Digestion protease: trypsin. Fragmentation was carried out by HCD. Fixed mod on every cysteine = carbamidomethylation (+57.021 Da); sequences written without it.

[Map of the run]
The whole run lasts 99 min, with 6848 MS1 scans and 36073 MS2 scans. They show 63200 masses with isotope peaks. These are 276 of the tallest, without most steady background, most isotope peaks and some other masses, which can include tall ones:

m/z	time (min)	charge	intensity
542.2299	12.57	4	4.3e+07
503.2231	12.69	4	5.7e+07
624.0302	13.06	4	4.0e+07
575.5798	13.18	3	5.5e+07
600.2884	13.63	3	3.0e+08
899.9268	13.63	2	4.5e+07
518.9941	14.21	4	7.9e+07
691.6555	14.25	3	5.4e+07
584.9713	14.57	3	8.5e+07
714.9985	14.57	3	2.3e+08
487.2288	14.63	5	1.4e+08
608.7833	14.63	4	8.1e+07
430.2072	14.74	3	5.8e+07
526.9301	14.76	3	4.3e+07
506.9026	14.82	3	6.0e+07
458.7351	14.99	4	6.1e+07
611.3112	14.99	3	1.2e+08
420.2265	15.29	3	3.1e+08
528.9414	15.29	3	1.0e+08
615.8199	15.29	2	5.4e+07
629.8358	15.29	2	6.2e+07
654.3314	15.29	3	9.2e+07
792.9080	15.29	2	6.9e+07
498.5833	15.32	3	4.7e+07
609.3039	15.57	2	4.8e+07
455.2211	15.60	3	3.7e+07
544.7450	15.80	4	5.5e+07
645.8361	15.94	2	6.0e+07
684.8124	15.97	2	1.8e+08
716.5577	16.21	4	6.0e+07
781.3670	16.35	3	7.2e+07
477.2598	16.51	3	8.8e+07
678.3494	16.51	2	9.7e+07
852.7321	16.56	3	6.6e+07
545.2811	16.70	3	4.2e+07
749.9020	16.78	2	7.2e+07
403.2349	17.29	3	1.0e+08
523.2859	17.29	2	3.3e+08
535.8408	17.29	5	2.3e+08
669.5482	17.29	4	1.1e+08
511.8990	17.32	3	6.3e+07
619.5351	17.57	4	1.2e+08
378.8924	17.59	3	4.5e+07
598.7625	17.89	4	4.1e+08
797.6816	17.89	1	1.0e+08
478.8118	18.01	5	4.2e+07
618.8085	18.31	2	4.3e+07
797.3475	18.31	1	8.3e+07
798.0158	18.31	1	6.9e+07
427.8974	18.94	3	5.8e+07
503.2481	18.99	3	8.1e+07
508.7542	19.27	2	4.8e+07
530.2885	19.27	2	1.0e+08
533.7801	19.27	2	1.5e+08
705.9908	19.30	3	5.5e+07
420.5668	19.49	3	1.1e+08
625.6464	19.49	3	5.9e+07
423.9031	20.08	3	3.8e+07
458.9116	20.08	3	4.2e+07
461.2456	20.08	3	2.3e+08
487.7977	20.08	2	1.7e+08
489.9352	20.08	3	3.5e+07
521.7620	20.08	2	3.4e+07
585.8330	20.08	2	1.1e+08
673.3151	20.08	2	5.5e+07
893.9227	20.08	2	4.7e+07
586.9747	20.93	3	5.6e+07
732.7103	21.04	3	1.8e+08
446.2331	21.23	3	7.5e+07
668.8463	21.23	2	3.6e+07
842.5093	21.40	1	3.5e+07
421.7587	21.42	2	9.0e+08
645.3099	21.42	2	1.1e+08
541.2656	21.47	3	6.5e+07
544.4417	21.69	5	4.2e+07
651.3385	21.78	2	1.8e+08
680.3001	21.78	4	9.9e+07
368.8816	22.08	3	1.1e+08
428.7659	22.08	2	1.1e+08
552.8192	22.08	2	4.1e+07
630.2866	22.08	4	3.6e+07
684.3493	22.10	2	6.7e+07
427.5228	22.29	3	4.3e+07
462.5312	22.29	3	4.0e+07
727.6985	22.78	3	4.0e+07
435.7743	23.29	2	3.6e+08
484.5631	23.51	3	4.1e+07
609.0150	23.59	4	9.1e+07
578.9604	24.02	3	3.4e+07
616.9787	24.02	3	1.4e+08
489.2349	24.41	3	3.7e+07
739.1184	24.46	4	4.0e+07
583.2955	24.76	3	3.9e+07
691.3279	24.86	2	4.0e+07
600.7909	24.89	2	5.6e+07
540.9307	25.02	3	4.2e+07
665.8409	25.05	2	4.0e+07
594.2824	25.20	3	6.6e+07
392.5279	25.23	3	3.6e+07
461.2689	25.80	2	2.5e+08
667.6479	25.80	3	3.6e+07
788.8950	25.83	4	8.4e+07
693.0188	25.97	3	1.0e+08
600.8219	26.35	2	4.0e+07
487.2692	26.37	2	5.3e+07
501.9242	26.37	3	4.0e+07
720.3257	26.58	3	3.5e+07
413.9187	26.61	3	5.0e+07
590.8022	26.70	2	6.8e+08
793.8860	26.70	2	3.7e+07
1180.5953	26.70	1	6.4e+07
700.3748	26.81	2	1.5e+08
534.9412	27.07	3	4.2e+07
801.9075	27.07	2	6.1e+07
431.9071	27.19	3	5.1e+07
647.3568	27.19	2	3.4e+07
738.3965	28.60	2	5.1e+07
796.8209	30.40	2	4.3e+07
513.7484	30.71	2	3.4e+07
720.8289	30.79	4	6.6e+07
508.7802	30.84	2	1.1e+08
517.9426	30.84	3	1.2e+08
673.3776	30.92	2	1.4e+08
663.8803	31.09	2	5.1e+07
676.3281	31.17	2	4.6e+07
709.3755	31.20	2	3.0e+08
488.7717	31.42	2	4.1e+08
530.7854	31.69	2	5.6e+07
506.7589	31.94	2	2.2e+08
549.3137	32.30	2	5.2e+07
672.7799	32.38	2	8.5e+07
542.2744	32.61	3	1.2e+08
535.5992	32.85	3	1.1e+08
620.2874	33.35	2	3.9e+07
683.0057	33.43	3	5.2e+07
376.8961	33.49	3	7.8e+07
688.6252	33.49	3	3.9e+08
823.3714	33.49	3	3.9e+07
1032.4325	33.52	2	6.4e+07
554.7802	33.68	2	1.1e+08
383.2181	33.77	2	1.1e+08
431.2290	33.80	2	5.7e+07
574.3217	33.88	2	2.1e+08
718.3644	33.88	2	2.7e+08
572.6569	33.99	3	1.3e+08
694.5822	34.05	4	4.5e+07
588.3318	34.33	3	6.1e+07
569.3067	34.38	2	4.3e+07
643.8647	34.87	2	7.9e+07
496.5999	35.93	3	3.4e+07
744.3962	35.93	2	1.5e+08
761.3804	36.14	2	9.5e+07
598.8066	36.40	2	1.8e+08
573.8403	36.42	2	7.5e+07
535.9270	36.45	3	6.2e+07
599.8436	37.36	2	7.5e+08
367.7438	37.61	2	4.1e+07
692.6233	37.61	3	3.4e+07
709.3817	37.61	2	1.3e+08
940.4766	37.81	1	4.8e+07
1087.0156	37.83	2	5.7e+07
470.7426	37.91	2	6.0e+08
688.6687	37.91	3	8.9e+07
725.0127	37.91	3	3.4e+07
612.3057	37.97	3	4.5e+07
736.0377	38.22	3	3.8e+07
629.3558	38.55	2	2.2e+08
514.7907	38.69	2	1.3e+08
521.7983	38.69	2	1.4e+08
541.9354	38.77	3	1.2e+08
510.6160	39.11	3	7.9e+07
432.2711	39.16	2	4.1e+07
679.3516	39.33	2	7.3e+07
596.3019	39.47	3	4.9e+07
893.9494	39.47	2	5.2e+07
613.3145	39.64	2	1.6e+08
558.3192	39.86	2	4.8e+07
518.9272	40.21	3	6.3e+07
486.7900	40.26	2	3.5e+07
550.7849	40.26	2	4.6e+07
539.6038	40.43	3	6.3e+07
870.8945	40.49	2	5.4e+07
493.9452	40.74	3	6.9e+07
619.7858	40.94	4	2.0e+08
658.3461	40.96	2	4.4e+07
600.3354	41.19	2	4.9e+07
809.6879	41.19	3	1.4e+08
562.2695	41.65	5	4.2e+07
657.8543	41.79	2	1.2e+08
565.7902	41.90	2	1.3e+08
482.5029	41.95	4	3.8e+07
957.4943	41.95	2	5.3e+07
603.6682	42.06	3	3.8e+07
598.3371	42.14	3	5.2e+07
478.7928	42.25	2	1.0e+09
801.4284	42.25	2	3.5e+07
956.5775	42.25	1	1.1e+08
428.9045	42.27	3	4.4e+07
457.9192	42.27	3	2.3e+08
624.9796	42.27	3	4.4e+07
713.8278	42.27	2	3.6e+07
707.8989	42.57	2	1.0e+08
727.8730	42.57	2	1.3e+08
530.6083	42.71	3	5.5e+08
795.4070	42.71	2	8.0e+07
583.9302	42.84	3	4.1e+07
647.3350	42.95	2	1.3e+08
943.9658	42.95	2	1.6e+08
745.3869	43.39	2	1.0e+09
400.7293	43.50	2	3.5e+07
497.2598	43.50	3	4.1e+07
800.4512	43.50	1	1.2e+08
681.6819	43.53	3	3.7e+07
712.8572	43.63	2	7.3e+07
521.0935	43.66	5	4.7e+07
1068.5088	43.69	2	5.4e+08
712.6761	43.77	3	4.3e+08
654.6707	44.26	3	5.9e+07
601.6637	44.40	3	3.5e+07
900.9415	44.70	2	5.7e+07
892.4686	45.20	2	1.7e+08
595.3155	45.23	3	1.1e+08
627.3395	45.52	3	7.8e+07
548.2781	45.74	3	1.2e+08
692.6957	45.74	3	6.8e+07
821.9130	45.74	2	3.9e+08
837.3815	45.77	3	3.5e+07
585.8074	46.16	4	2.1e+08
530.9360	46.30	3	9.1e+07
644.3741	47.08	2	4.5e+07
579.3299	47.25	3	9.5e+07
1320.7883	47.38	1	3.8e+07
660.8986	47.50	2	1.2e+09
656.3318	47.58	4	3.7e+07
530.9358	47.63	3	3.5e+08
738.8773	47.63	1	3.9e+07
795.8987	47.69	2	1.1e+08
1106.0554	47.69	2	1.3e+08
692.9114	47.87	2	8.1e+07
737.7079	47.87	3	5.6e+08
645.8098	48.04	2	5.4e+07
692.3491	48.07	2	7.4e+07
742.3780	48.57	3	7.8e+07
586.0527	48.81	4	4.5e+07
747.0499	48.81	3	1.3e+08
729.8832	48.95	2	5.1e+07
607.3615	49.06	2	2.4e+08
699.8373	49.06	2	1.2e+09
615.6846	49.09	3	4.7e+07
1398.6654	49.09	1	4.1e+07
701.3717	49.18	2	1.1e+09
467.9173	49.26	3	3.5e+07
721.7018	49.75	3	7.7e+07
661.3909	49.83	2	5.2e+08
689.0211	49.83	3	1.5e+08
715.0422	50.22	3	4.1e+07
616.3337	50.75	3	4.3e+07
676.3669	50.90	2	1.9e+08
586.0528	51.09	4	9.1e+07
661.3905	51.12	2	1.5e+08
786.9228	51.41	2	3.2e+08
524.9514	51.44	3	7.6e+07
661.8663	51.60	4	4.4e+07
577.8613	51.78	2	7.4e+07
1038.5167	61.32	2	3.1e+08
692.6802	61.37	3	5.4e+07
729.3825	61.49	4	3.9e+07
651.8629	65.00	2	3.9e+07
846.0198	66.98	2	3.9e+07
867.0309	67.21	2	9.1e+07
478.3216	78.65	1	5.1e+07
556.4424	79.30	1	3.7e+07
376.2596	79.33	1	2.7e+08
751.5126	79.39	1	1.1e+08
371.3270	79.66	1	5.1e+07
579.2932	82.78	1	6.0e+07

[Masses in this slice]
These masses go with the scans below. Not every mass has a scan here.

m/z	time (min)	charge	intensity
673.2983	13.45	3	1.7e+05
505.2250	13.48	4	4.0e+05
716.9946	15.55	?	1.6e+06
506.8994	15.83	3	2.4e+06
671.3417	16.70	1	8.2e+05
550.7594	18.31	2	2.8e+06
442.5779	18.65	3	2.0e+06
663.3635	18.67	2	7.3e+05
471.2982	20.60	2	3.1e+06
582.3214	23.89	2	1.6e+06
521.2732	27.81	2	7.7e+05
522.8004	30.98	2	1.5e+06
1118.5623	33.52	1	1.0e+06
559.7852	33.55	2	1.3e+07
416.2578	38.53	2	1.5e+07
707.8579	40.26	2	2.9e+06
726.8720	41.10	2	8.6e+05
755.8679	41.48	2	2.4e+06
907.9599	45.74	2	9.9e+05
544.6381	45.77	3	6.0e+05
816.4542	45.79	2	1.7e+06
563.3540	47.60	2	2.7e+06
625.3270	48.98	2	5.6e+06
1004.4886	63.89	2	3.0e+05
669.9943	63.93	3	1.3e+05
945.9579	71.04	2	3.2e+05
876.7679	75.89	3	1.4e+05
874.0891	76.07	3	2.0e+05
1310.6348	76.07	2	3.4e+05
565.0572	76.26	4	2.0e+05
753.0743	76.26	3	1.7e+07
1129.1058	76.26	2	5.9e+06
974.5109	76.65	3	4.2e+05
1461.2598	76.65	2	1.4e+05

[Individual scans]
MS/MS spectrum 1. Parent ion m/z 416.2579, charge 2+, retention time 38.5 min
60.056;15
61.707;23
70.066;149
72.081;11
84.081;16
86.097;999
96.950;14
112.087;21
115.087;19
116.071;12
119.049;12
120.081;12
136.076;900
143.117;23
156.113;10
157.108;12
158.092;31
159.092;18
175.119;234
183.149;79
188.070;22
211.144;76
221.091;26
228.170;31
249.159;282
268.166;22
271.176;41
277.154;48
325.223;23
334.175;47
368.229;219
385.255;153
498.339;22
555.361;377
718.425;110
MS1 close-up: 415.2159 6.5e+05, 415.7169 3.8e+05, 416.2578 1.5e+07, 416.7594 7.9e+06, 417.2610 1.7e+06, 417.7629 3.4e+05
Ranked matches: {"LYGLPLR": "85%", "LYGLPIR": "15%"}
What each peak is under the best match: 175.119 is y1, 385.255 is y3, 498.339 is y4, 555.361 is y5, 718.425 is y6, 277.154 is b2, 334.175 is b3, 157.108 is y1-H2O, 158.092 is y1-NH3, 271.176 is y2-NH3, 368.229 is y3-NH3, 249.159 is a2, 183.149 is internal LP-CO, 211.144 is internal LP, 221.091 is internal YG, 268.166 is internal GLP, 70.066 is P immonium, 86.097 is L/I immonium, 112.087 is R-NH3 immonium, 136.076 is Y immonium

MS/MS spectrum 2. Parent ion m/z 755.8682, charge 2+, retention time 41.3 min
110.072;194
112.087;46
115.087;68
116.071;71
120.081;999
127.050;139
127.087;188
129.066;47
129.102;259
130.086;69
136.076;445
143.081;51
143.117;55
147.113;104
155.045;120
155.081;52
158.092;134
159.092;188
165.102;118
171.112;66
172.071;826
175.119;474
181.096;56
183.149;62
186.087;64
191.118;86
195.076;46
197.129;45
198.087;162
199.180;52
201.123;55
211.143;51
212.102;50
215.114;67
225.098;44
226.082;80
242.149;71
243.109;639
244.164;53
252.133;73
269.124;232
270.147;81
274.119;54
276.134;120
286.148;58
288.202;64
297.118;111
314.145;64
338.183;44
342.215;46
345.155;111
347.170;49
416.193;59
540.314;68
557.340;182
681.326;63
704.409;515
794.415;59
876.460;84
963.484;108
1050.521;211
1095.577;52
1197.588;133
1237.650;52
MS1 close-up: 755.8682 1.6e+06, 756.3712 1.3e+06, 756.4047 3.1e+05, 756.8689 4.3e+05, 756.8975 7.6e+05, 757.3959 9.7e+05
Ranked matches: {"GNAAFSSGDFPTAIR": "99%"}
What each peak is: 175.119 is y1, 288.202 is y2, 557.340 is y5, 704.409 is y6, 876.460 is y8, 963.484 is y9, 1050.521 is y10, 1197.588 is y11, 172.071 is b2, 243.109 is b3, 314.145 is b4, 158.092 is y1-NH3, 342.215 is y3-NH3, 540.314 is y5-NH3, 155.045 is b2-NH3, 225.098 is b3-H2O, 226.082 is b3-NH3, 297.118 is b4-NH3, 215.114 is a3, 286.148 is a4, 115.087 is internal AA-CO, 143.081 is internal AA, 186.087 is internal NA, 252.133 is internal PTA-H2O, 270.147 is internal PTA, 112.087 is R-NH3 immonium, 120.081 is F immonium

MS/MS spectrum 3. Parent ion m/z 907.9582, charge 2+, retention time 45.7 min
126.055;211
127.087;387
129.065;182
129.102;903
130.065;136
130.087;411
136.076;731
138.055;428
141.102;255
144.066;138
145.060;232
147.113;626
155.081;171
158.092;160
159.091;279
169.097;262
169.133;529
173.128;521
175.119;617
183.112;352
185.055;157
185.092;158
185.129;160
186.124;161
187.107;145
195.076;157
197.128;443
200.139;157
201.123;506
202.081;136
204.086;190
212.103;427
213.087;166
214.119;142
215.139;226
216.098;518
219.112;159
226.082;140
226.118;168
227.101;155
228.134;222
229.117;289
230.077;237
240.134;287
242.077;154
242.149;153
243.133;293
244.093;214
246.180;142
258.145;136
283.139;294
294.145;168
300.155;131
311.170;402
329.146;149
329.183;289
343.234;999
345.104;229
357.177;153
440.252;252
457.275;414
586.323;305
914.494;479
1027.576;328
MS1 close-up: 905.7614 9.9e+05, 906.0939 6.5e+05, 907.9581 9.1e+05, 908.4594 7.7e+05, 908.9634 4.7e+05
Ranked matches: {"LSGSDDNVISQIENPVK": "99%"}
What each peak is: 147.113 is y1, 246.180 is y2, 343.234 is y3, 457.275 is y4, 586.323 is y5, 914.494 is y8, 1027.576 is y9, 201.123 is b2, 258.145 is b3, 129.102 is y1-H2O, 130.087 is y1-NH3, 440.252 is y4-NH3, 183.112 is b2-H2O, 240.134 is b3-H2O, 173.128 is a2, 311.170 is internal NPV, 329.146 is internal DNV, 329.183 is internal ISQ, 345.104 is internal DDN, 357.177 is internal IEN

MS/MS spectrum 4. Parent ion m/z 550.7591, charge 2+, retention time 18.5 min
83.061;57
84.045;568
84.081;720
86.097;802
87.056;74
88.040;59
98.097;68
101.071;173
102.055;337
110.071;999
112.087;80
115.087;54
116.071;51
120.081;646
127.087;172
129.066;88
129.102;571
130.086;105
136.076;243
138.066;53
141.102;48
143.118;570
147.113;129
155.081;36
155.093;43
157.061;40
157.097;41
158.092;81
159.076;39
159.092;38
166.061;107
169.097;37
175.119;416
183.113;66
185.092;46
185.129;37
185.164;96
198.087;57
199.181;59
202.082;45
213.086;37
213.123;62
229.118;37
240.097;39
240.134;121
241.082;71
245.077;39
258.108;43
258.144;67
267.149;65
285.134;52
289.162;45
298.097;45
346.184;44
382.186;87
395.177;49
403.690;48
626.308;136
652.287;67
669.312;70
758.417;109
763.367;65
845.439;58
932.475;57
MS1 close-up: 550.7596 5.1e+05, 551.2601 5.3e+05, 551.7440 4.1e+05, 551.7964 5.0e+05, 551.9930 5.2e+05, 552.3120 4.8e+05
Ranked matches: unassigned

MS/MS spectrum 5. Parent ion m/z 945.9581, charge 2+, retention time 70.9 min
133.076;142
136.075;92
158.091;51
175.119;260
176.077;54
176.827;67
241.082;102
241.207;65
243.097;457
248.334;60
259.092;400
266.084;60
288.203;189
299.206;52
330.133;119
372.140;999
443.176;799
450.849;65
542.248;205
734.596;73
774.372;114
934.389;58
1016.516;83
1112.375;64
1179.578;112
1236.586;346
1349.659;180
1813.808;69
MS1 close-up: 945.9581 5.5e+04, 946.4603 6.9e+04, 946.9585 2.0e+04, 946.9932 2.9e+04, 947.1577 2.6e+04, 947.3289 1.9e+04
Ranked matches: {"(ac)-AEEAVLGYLENNEEIR": "99%"}
What each peak is: 175.119 is y1, 288.203 is y2, 774.372 is y6, 1179.578 is y9, 1236.586 is y10, 1349.659 is y11, 243.097 is b2, 372.140 is b3, 443.176 is b4, 542.248 is b5, 158.091 is y1-NH3, 241.082 is internal EE-H2O, 259.092 is internal EE, 136.075 is Y immonium

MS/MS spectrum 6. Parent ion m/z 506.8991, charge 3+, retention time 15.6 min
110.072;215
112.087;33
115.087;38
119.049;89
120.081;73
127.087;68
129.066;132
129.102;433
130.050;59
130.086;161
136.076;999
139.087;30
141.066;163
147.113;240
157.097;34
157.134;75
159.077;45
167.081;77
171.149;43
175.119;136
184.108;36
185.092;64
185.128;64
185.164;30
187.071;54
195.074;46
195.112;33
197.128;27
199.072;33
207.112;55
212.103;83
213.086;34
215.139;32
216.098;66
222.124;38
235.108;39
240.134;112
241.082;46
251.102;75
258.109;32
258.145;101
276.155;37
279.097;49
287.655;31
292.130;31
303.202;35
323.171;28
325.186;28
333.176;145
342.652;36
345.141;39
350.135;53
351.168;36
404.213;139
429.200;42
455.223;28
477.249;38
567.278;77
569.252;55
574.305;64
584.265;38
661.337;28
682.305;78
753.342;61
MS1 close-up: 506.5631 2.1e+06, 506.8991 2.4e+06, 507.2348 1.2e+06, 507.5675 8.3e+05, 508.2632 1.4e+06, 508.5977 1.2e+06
Ranked matches: {"EKTNEYADYAGEK selected as M+1": "99%"}
What each peak is: 147.113 is y1, 276.155 is y2, 333.176 is y3, 404.213 is y4, 567.278 is y5, 682.305 is y6, 753.342 is y7, 258.145 is b2, 129.102 is y1-H2O, 130.086 is y1-NH3, 240.134 is b2-H2O, 455.223 is b4-H2O, 584.265 is b5-H2O, 129.066 is internal AG, 159.077 is internal AD-CO, 187.071 is internal AD, 207.112 is internal YA-CO, 216.098 is internal TN, 235.108 is internal YA, 251.102 is internal DY-CO, 258.109 is internal AGE, 279.097 is internal DY, 292.130 is internal YAG, 345.141 is internal TNE, 350.135 is internal YAD, 136.076 is Y immonium

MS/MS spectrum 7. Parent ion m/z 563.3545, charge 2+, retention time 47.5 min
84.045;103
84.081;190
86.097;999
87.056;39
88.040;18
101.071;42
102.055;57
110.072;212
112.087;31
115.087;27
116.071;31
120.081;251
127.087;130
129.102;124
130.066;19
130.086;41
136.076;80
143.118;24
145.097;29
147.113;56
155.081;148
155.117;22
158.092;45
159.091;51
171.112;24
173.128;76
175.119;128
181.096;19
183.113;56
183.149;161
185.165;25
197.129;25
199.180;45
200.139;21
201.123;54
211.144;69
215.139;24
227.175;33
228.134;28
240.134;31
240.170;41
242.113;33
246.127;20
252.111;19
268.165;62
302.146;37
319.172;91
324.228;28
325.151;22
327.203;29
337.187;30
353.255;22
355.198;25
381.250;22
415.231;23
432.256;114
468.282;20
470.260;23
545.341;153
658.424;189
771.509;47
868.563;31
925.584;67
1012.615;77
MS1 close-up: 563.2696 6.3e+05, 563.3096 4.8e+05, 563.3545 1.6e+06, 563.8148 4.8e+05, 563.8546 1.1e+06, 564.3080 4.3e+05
Ranked matches: {"LSGPILILGSR": "99%"}
What each peak is: 175.119 is y1, 319.172 is y3, 432.256 is y4, 545.341 is y5, 658.424 is y6, 771.509 is y7, 868.563 is y8, 925.584 is y9, 1012.615 is y10, 201.123 is b2, 355.198 is b4, 468.282 is b5, 158.092 is y1-NH3, 302.146 is y3-NH3, 415.231 is y4-NH3, 183.113 is b2-H2O, 240.134 is b3-H2O, 337.187 is b4-H2O, 173.128 is a2, 327.203 is a4, 127.087 is internal GP-CO, 143.118 is internal LG-CO, 155.081 is internal GP, 171.112 is internal LG, 183.149 is internal PI-CO, 199.180 is internal IL-CO, 211.144 is internal PI, 227.175 is internal IL, 242.113 is internal SGP, 268.165 is internal GPI, 324.228 is internal PIL, 381.250 is internal GPIL, 86.097 is L/I immonium, 112.087 is R-NH3 immonium

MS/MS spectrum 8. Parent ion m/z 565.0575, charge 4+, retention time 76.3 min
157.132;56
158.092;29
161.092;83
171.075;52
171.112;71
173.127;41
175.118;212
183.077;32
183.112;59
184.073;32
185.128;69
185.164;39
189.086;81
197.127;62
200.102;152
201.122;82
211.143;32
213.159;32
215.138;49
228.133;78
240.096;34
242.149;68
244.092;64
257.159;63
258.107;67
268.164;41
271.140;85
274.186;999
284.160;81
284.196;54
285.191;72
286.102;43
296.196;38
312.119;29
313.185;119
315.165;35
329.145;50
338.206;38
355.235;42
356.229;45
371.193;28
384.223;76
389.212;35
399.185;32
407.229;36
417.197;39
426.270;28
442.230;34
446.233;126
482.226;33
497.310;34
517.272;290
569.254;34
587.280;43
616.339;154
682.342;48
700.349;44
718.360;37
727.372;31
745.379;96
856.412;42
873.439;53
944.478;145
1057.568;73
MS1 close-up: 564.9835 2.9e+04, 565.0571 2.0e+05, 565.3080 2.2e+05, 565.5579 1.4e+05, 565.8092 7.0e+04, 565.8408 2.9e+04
Ranked matches: {"STLTDSLVAAAGIIAQEVAGDVR": "98%"}
What each peak is: 175.118 is y1, 274.186 is y2, 389.212 is y3, 446.233 is y4, 517.272 is y5, 616.339 is y6, 745.379 is y7, 873.439 is y8, 944.478 is y9, 1057.568 is y10, 189.086 is b2, 718.360 is b7, 158.092 is y1-NH3, 257.159 is y2-NH3, 727.372 is y7-H2O, 856.412 is y8-NH3, 171.075 is b2-H2O, 284.160 is b3-H2O, 700.349 is b7-H2O, 161.092 is a2, 157.132 is internal IA-CO, 171.112 is internal VA, 173.127 is internal SL-CO, 183.112 is internal SL-H2O, 185.128 is internal IA, 185.164 is internal LV-CO, 197.127 is internal TL-H2O, 200.102 is internal AQ, 201.122 is internal SL, 213.159 is internal LV, 215.138 is internal TL, 228.133 is internal VAG, 240.096 is internal QE-H2O, 242.149 is internal VAA, 244.092 is internal AGD, 258.107 is internal QE, 271.140 is internal AAAG, 284.196 is internal LVA, 313.185 is internal IAQ, 329.145 is internal AQE, 355.235 is internal LVAA, 417.197 is internal LTDS, 426.270 is internal IIAQ, 442.230 is internal IAQE

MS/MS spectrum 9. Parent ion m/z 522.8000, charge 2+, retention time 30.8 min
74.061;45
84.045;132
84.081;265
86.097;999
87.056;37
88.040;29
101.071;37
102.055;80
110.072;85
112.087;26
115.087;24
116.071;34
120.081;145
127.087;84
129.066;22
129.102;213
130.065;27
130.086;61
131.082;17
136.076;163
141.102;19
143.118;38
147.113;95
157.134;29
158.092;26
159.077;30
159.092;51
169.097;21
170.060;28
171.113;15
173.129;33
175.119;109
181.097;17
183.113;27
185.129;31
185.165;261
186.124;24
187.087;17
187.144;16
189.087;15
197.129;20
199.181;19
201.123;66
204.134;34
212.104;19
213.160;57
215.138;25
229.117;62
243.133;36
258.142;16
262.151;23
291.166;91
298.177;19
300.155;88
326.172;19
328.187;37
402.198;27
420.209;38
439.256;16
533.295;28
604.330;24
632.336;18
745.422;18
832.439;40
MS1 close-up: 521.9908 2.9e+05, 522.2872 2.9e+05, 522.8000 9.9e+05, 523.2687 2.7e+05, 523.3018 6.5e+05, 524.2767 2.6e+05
Ranked matches: {"LVDLALESGK": "99%"}
What each peak is: 147.113 is y1, 204.134 is y2, 291.166 is y3, 420.209 is y4, 533.295 is y5, 604.330 is y6, 832.439 is y8, 213.160 is b2, 328.187 is b3, 129.102 is y1-H2O, 130.086 is y1-NH3, 186.124 is y2-H2O, 402.198 is y4-H2O, 258.142 is y5-H2O++, 185.165 is a2, 157.134 is internal LA-CO, 185.129 is internal LA, 201.123 is internal DL-CO, 215.138 is internal LE-CO, 229.117 is internal DL, 243.133 is internal LE, 300.155 is internal DLA, 84.045 is E-H2O immonium, 84.081 is K-NH3 immonium, 86.097 is L/I immonium, 88.040 is D immonium, 102.055 is E immonium

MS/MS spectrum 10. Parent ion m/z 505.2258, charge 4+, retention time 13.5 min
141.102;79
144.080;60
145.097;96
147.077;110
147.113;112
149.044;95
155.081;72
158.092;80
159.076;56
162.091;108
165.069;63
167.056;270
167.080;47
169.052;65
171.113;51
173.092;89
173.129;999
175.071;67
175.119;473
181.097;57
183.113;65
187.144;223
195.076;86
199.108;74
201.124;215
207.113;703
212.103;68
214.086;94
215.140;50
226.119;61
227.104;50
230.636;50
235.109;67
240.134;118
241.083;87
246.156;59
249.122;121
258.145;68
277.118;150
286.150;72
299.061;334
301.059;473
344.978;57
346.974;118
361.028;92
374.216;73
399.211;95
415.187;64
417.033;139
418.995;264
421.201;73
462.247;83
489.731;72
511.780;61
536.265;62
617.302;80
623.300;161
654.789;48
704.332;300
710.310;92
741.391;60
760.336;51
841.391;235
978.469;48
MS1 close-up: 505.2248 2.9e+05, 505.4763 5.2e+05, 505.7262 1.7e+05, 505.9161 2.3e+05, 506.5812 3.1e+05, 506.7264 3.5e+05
Ranked matches: {"SISFM(ox)QSNEHHSNEAQR": "99%"}
What each peak is: 175.119 is y1, 374.216 is y3, 617.302 is y5, 704.332 is y6, 841.391 is y7, 421.201 is y7++, 489.731 is y8++, 654.789 is y11++, 201.124 is b2, 158.092 is y1-NH3, 286.150 is y2-NH3, 183.113 is b2-H2O, 173.129 is a2

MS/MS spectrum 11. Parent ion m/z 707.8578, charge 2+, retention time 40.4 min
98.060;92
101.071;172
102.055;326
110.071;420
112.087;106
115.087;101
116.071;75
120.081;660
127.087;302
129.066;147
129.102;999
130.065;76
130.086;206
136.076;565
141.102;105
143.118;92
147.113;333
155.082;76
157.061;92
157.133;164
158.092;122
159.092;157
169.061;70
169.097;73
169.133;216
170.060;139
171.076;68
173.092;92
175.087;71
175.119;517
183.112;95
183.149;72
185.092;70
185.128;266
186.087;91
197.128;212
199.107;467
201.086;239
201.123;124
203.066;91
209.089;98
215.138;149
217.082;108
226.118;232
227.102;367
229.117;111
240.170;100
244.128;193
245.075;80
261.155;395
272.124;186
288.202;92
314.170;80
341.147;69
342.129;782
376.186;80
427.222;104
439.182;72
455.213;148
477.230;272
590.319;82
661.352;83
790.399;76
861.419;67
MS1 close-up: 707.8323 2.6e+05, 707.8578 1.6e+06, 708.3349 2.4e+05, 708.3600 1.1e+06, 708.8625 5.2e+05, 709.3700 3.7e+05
Ranked matches: {"VPEDLAEAITDNK": "99%"}
What each peak is: 147.113 is y1, 261.155 is y2, 376.186 is y3, 477.230 is y4, 590.319 is y5, 661.352 is y6, 790.399 is y7, 197.128 is b2, 129.102 is y1-H2O, 130.086 is y1-NH3, 244.128 is y2-NH3, 169.133 is a2, 102.055 is E immonium

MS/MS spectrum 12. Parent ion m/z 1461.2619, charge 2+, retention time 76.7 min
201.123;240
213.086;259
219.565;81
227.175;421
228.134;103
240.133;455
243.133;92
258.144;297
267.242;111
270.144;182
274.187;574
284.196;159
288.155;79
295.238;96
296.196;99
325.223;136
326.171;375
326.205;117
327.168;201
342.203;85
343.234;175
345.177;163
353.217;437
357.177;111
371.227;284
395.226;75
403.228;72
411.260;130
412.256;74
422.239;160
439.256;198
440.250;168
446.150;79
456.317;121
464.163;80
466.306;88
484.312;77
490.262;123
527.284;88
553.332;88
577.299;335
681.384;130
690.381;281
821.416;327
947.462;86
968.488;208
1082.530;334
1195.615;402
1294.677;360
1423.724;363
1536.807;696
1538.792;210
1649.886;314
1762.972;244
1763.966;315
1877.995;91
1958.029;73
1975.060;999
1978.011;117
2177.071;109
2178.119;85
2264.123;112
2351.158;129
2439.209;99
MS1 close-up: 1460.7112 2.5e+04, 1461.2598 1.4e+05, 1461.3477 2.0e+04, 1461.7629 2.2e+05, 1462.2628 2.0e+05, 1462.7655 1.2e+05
Ranked matches: {"ILGSLSSSSDPDLILEVLNFMLSSEVR": "99%"}
What each peak is: 274.187 is y2, 403.228 is y3, 490.262 is y4, 577.299 is y5, 690.381 is y6, 821.416 is y7, 968.488 is y8, 1082.530 is y9, 1195.615 is y10, 1294.677 is y11, 1423.724 is y12, 1536.807 is y13, 1649.886 is y14, 1762.972 is y15, 1877.995 is y16, 1975.060 is y17, 2264.123 is y20, 2351.158 is y21, 227.175 is b2, 284.196 is b3, 371.227 is b4, 484.312 is b5, 947.462 is b10, 1958.029 is y17-NH3, 353.217 is b4-H2O, 466.306 is b5-H2O, 553.332 is b6-H2O, 343.234 is a4, 456.317 is a5, 201.123 is internal SL, 213.086 is internal DP, 228.134 is internal LN, 240.133 is internal LGS-H2O, 243.133 is internal LE, 258.144 is internal LGS, 270.144 is internal SLS-H2O, 288.155 is internal SLS, 326.171 is internal PDL, 342.203 is internal DLI, 345.177 is internal GSLS, 439.256 is internal PDLI, 681.384 is internal PDLILE, 1763.966 is y15 13C

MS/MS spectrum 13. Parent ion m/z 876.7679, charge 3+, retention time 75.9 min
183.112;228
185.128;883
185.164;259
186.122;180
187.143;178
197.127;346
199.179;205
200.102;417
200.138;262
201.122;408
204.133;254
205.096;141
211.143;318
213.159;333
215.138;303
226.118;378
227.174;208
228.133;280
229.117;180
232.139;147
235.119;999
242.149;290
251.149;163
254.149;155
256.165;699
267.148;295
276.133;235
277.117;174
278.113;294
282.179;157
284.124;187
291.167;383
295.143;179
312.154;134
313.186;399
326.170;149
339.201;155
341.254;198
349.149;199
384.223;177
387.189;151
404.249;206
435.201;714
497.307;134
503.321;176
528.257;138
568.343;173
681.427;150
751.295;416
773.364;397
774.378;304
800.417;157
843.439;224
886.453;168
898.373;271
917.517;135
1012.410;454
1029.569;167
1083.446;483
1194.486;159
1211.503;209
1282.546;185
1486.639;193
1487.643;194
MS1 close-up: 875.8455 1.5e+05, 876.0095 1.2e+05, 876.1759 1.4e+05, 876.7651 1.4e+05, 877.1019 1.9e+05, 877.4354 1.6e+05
Ranked matches: {"LAAIQALYNALGFAQANFSNDMER": "99%"}
What each peak is: 435.201 is y3, 751.295 is y6, 898.373 is y7, 1012.410 is y8, 1083.446 is y9, 1211.503 is y10, 1282.546 is y11, 1486.639 is y13, 185.128 is b2, 256.165 is b3, 497.307 is b5, 568.343 is b6, 681.427 is b7, 1029.569 is b10, 1194.486 is y10-NH3, 242.149 is internal ALG, 276.133 is internal GFA, 313.186 is internal AIQ, 349.149 is internal YNA, 384.223 is internal AAIQ, 1487.643 is y13 13C

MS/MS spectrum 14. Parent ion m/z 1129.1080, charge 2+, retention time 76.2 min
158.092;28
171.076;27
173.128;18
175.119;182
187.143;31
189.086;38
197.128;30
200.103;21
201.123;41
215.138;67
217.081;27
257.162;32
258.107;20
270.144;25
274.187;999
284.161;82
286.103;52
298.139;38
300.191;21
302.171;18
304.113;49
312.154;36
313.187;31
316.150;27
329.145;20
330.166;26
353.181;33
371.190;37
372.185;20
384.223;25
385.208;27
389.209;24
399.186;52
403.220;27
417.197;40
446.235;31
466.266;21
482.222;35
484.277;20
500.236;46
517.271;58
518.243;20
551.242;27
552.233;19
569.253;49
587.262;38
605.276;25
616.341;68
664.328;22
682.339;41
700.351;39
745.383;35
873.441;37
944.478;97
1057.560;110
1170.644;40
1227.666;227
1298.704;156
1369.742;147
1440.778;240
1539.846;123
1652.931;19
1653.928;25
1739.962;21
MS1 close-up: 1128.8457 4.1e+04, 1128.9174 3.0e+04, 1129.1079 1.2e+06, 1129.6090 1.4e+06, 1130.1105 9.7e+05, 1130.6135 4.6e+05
The same neutral mass as scan 8, in a different charge state and at about the same time. The peaks in common include scan 8's y2, y4, y5, y6, y7, y8, y9 and y10.
Ranked matches: {"STLTDSLVAAAGIIAQEVAGDVR": "99%"}
What each peak is: 175.119 is y1, 274.187 is y2, 446.235 is y4, 517.271 is y5, 616.341 is y6, 745.383 is y7, 873.441 is y8, 944.478 is y9, 1057.560 is y10, 1170.644 is y11, 1227.666 is y12, 1298.704 is y13, 1369.742 is y14, 1440.778 is y15, 1539.846 is y16, 1652.931 is y17, 1739.962 is y18, 189.086 is b2, 302.171 is b3, 403.220 is b4, 518.243 is b5, 605.276 is b6, 158.092 is y1-NH3, 257.162 is y2-NH3, 372.185 is y3-NH3, 171.076 is b2-H2O, 284.161 is b3-H2O, 385.208 is b4-H2O, 500.236 is b5-H2O, 587.262 is b6-H2O, 700.351 is b7-H2O, 173.128 is internal SL-CO, 187.143 is internal TL-CO, 197.128 is internal TL-H2O, 200.103 is internal AQ, 201.123 is internal SL, 215.138 is internal TL, 217.081 is internal TD, 258.107 is internal QE, 286.103 is internal TDS-H2O, 298.139 is internal DSL-H2O, 300.191 is internal SLV, 304.113 is internal TDS, 312.154 is internal LTD-H2O, 313.187 is internal IAQ, 316.150 is internal DSL, 329.145 is internal AQE, 330.166 is internal LTD, 417.197 is internal LTDS, 1653.928 is y17 13C

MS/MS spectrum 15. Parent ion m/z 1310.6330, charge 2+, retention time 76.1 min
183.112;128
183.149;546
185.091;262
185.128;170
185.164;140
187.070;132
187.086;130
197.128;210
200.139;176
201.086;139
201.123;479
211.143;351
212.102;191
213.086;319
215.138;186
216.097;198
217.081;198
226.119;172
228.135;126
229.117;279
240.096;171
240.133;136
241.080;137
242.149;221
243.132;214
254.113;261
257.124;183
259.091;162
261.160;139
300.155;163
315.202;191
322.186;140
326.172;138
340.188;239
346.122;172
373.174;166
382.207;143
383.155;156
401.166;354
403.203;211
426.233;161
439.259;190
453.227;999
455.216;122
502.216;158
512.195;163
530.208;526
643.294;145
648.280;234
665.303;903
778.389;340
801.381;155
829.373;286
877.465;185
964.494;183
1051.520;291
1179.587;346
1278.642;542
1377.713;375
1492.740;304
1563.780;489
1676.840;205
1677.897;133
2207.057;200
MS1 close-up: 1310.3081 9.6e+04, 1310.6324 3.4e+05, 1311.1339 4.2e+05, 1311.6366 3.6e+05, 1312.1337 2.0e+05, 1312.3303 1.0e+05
Ranked matches: {"DIWPSSEEIADVVQSSVLPDMFR": "99%"}
What each peak is: 322.186 is y2, 453.227 is y3, 665.303 is y5, 778.389 is y6, 877.465 is y7, 964.494 is y8, 1051.520 is y9, 1179.587 is y10, 1278.642 is y11, 1377.713 is y12, 1492.740 is y13, 1563.780 is y14, 1676.840 is y15, 229.117 is b2, 648.280 is y5-NH3, 201.123 is a2, 300.155 is internal IAD, 326.172 is internal LPD, 346.122 is internal SEE, 401.166 is internal PSSE, 530.208 is internal PSSEE, 643.294 is internal PSSEEI

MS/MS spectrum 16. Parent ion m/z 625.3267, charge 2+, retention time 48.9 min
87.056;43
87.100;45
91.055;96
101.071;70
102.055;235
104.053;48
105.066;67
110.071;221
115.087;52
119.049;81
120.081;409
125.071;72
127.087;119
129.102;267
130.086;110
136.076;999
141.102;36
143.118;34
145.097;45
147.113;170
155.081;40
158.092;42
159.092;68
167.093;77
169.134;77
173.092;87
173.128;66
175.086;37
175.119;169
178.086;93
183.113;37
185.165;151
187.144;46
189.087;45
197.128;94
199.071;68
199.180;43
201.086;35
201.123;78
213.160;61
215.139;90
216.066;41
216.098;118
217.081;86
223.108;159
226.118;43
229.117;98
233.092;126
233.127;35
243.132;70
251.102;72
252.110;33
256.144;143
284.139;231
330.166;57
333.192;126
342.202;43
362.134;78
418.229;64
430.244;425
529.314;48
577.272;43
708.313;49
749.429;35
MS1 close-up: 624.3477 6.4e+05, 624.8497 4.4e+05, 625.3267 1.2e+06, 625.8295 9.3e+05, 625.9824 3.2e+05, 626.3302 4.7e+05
Ranked matches: {"YSELVEVPWK": "99%"}
What each peak is: 147.113 is y1, 333.192 is y2, 430.244 is y3, 529.314 is y4, 251.102 is b2, 129.102 is y1-H2O, 130.086 is y1-NH3, 233.092 is b2-H2O, 362.134 is b3-H2O, 223.108 is a2, 330.166 is internal SEL, 342.202 is internal ELV, 102.055 is E immonium, 136.076 is Y immonium, 159.092 is W immonium

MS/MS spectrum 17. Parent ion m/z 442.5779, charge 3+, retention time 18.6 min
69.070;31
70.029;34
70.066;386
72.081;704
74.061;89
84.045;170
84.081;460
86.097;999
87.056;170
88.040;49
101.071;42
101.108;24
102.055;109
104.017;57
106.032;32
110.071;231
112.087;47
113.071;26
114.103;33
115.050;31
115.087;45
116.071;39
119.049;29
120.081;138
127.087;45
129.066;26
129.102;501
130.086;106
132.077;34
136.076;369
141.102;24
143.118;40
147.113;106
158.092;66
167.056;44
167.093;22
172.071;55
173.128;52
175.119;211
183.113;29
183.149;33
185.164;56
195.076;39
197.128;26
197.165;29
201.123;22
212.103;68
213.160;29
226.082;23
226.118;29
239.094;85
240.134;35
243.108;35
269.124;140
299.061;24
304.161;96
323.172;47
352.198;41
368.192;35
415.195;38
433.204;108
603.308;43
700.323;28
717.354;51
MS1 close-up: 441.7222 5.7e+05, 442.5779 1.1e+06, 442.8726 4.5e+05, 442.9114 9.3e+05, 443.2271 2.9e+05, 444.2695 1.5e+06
Ranked matches: {"KIPNGVNGIEER": "85%", "KIPNGVNGLEER": "5%"}
What each peak is under the best match: 175.119 is y1, 304.161 is y2, 433.204 is y3, 603.308 is y5, 717.354 is y6, 158.092 is y1-NH3, 415.195 is y3-H2O, 700.323 is y6-NH3, 101.108 is a1, 172.071 is internal NG, 212.103 is internal PN, 269.124 is internal PNG, 368.192 is internal PNGV, 70.066 is P immonium, 72.081 is V immonium, 84.045 is E-H2O immonium, 84.081 is K-NH3 immonium, 86.097 is L/I immonium, 87.056 is N immonium, 102.055 is E immonium, 112.087 is R-NH3 immonium

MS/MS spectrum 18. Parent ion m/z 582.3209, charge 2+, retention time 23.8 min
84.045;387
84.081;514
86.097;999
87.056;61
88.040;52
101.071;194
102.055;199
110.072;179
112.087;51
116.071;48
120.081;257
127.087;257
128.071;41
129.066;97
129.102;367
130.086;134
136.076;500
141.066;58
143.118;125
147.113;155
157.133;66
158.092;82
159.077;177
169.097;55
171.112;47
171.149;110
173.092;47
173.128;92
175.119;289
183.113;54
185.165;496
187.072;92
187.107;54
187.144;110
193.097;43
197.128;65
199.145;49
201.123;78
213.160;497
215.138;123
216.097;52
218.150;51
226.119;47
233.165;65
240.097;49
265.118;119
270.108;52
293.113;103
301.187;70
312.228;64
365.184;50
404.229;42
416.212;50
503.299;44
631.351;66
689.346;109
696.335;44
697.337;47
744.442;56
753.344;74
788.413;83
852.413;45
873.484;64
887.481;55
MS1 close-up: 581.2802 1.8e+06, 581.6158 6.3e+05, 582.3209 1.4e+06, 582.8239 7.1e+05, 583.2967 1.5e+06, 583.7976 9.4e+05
Ranked matches: {"VLVVSSVDM(ox)AK": "99%"}
What each peak is: 147.113 is y1, 218.150 is y2, 365.184 is y3, 753.344 is y7, 852.413 is y8, 213.160 is b2, 312.228 is b3, 129.102 is y1-H2O, 130.086 is y1-NH3, 201.123 is y2-NH3, 301.187 is y3-CH4SO, 416.212 is y4-CH4SO, 689.346 is y7-CH4SO, 788.413 is y8-CH4SO, 887.481 is y9-CH4SO, 185.165 is a2, 84.081 is K-NH3 immonium, 86.097 is L/I immonium, 88.040 is D immonium

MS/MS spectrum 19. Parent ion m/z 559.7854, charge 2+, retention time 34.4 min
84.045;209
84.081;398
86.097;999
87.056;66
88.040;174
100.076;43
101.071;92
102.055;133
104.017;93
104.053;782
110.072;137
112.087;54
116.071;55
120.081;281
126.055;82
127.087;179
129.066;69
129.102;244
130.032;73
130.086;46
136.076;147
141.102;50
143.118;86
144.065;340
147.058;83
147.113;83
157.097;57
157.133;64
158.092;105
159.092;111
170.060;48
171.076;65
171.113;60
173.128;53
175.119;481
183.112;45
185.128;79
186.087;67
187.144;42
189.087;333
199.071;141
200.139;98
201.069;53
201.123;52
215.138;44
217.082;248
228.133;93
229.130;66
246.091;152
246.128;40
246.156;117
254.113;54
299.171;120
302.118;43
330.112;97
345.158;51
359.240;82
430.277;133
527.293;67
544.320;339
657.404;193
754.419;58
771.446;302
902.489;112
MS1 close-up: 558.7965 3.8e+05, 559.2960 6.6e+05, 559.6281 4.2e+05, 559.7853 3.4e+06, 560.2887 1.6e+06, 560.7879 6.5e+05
Ranked matches: {"DTMNINALAR": "99%"}
What each peak is: 175.119 is y1, 246.156 is y2, 359.240 is y3, 430.277 is y4, 544.320 is y5, 657.404 is y6, 771.446 is y7, 902.489 is y8, 217.082 is b2, 158.092 is y1-NH3, 229.130 is y2-NH3, 527.293 is y5-NH3, 754.419 is y7-NH3, 199.071 is b2-H2O, 330.112 is b3-H2O, 88.040 is a1, 189.087 is a2, 157.133 is internal AL-CO, 185.128 is internal AL, 186.087 is internal NA, 200.139 is internal NI-CO, 228.133 is internal NI, 246.091 is internal MN, 299.171 is internal INA, 86.097 is L/I immonium, 87.056 is N immonium, 104.053 is M immonium, 112.087 is R-NH3 immonium

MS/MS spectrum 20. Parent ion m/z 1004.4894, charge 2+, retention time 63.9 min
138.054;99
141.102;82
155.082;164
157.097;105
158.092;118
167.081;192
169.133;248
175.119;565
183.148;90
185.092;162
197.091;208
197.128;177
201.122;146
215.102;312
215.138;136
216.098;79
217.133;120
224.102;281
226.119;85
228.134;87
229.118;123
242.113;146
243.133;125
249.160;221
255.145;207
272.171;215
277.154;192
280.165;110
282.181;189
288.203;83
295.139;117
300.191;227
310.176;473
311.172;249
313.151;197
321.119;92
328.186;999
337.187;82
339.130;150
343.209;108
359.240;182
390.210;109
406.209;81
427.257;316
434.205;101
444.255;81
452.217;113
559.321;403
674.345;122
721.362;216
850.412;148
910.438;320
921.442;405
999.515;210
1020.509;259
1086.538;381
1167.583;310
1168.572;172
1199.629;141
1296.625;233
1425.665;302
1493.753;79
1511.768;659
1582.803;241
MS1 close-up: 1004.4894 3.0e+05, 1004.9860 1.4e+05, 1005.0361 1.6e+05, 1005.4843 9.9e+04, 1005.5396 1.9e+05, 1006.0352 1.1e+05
Ranked matches: {"LDGPSLEEFVAENYTAPR": "99%"}
What each peak is: 175.119 is y1, 272.171 is y2, 343.209 is y3, 444.255 is y4, 721.362 is y6, 850.412 is y7, 921.442 is y8, 1020.509 is y9, 1167.583 is y10, 1296.625 is y11, 1425.665 is y12, 229.118 is b2, 158.092 is y1-NH3, 255.145 is y2-NH3, 452.217 is b5-H2O, 201.122 is a2, 224.102 is internal GPS-H2O, 242.113 is internal GPS

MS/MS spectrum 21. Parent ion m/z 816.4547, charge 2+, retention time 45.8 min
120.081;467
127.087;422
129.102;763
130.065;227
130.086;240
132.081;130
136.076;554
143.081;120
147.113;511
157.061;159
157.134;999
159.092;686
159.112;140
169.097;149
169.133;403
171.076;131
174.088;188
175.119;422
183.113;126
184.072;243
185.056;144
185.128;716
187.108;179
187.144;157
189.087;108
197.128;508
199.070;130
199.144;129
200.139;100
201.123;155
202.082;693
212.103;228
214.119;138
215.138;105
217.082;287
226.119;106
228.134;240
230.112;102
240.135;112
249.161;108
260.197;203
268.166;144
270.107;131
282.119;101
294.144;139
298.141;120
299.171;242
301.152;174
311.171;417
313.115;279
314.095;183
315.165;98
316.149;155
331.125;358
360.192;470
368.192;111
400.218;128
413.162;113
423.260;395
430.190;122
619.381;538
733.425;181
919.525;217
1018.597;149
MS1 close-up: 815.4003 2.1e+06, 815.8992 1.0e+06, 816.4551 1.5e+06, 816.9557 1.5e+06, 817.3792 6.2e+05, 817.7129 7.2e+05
Ranked matches: {"ALNSEVVSVNPVYLK": "99%"}
What each peak is: 147.113 is y1, 260.197 is y2, 423.260 is y3, 619.381 is y5, 733.425 is y6, 919.525 is y8, 1018.597 is y9, 185.128 is b2, 299.171 is b3, 129.102 is y1-H2O, 130.086 is y1-NH3, 368.192 is b4-H2O, 157.134 is a2, 298.141 is internal SEV-H2O, 301.152 is internal SVN, 311.171 is internal VNP, 313.115 is internal NSE-H2O, 315.165 is internal LNS, 316.149 is internal SEV, 331.125 is internal NSE, 360.192 is internal PVY, 400.218 is internal VSVN, 430.190 is internal NSEV, 136.076 is Y immonium

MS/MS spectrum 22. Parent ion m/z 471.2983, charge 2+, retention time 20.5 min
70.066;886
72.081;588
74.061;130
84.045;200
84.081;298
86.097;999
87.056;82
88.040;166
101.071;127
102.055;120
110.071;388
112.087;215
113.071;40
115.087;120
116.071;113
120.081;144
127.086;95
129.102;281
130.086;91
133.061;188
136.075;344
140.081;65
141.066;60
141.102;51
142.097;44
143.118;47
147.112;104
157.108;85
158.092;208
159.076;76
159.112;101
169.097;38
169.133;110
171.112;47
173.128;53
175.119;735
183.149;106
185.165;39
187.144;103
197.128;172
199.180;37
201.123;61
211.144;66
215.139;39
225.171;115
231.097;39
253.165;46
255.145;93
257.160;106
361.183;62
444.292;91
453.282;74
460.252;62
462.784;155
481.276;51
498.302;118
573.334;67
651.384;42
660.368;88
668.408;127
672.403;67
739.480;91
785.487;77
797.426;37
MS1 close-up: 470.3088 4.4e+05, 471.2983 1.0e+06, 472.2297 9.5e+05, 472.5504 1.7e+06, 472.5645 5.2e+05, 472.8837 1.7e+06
Ranked matches: {"RLVEIGVR": "99%"}
What each peak is: 175.119 is y1, 444.292 is y4, 573.334 is y5, 672.403 is y6, 785.487 is y7, 498.302 is b4, 668.408 is b6, 157.108 is y1-H2O, 158.092 is y1-NH3, 257.160 is y2-NH3, 253.165 is b2-NH3, 481.276 is b4-NH3, 651.384 is b6-NH3, 462.784 is precursor-NH3++, 72.081 is V immonium, 84.045 is E-H2O immonium, 86.097 is L/I immonium, 102.055 is E immonium, 112.087 is R-NH3 immonium

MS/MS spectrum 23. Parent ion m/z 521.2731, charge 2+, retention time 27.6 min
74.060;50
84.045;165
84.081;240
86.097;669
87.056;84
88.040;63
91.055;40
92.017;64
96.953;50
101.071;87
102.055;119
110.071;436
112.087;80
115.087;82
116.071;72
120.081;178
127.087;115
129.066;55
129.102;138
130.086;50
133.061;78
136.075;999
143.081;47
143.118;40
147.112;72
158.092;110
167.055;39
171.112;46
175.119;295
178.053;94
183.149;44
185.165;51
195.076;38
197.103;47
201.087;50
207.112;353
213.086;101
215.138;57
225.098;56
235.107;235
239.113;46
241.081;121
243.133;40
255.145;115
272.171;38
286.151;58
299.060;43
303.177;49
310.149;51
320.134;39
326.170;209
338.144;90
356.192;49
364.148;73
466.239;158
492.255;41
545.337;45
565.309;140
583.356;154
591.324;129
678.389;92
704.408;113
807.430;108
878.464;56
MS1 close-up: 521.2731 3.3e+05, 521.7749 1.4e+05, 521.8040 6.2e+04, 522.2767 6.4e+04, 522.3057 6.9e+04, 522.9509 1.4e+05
Ranked matches: {"YAELVYAGR": "99%"}
What each peak is: 175.119 is y1, 303.177 is y3, 466.239 is y4, 565.309 is y5, 678.389 is y6, 807.430 is y7, 878.464 is y8, 235.107 is b2, 364.148 is b3, 158.092 is y1-NH3, 286.151 is y3-NH3, 207.112 is a2, 101.071 is internal AG-CO, 129.066 is internal AG, 201.087 is internal AE, 215.138 is internal EL-CO, 243.133 is internal EL, 84.045 is E-H2O immonium, 86.097 is L/I immonium, 102.055 is E immonium, 112.087 is R-NH3 immonium, 136.075 is Y immonium

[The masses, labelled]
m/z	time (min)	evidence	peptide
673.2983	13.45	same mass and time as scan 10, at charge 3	SISFM(ox)QSNEHHSNEAQR
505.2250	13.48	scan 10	SISFM(ox)QSNEHHSNEAQR
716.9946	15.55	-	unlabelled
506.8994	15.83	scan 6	EKTNEYADYAGEK selected as M+1
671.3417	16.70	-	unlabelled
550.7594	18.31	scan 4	unlabelled
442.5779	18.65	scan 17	KIPNGVNGIEER
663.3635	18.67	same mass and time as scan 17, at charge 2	KIPNGVNGIEER
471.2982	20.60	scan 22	RLVEIGVR
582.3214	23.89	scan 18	VLVVSSVDM(ox)AK
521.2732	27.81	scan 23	YAELVYAGR
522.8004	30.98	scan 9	LVDLALESGK
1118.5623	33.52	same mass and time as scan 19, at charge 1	DTMNINALAR
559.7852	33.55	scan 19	DTMNINALAR
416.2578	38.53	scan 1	LYGLPLR
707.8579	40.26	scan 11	VPEDLAEAITDNK
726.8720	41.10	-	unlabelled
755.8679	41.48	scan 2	GNAAFSSGDFPTAIR
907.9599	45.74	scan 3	LSGSDDNVISQIENPVK
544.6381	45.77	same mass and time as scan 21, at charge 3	ALNSEVVSVNPVYLK
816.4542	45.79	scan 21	ALNSEVVSVNPVYLK
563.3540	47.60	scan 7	LSGPILILGSR
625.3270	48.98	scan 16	YSELVEVPWK
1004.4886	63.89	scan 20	LDGPSLEEFVAENYTAPR
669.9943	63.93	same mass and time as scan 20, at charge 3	LDGPSLEEFVAENYTAPR
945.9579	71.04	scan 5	(ac)-AEEAVLGYLENNEEIR
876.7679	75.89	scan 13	LAAIQALYNALGFAQANFSNDMER
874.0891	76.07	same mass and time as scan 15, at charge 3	DIWPSSEEIADVVQSSVLPDMFR
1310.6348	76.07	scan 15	DIWPSSEEIADVVQSSVLPDMFR
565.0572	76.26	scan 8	STLTDSLVAAAGIIAQEVAGDVR
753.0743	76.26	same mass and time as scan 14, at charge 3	STLTDSLVAAAGIIAQEVAGDVR
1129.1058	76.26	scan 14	STLTDSLVAAAGIIAQEVAGDVR
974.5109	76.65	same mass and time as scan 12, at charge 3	ILGSLSSSSDPDLILEVLNFMLSSEVR
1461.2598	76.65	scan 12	ILGSLSSSSDPDLILEVLNFMLSSEVR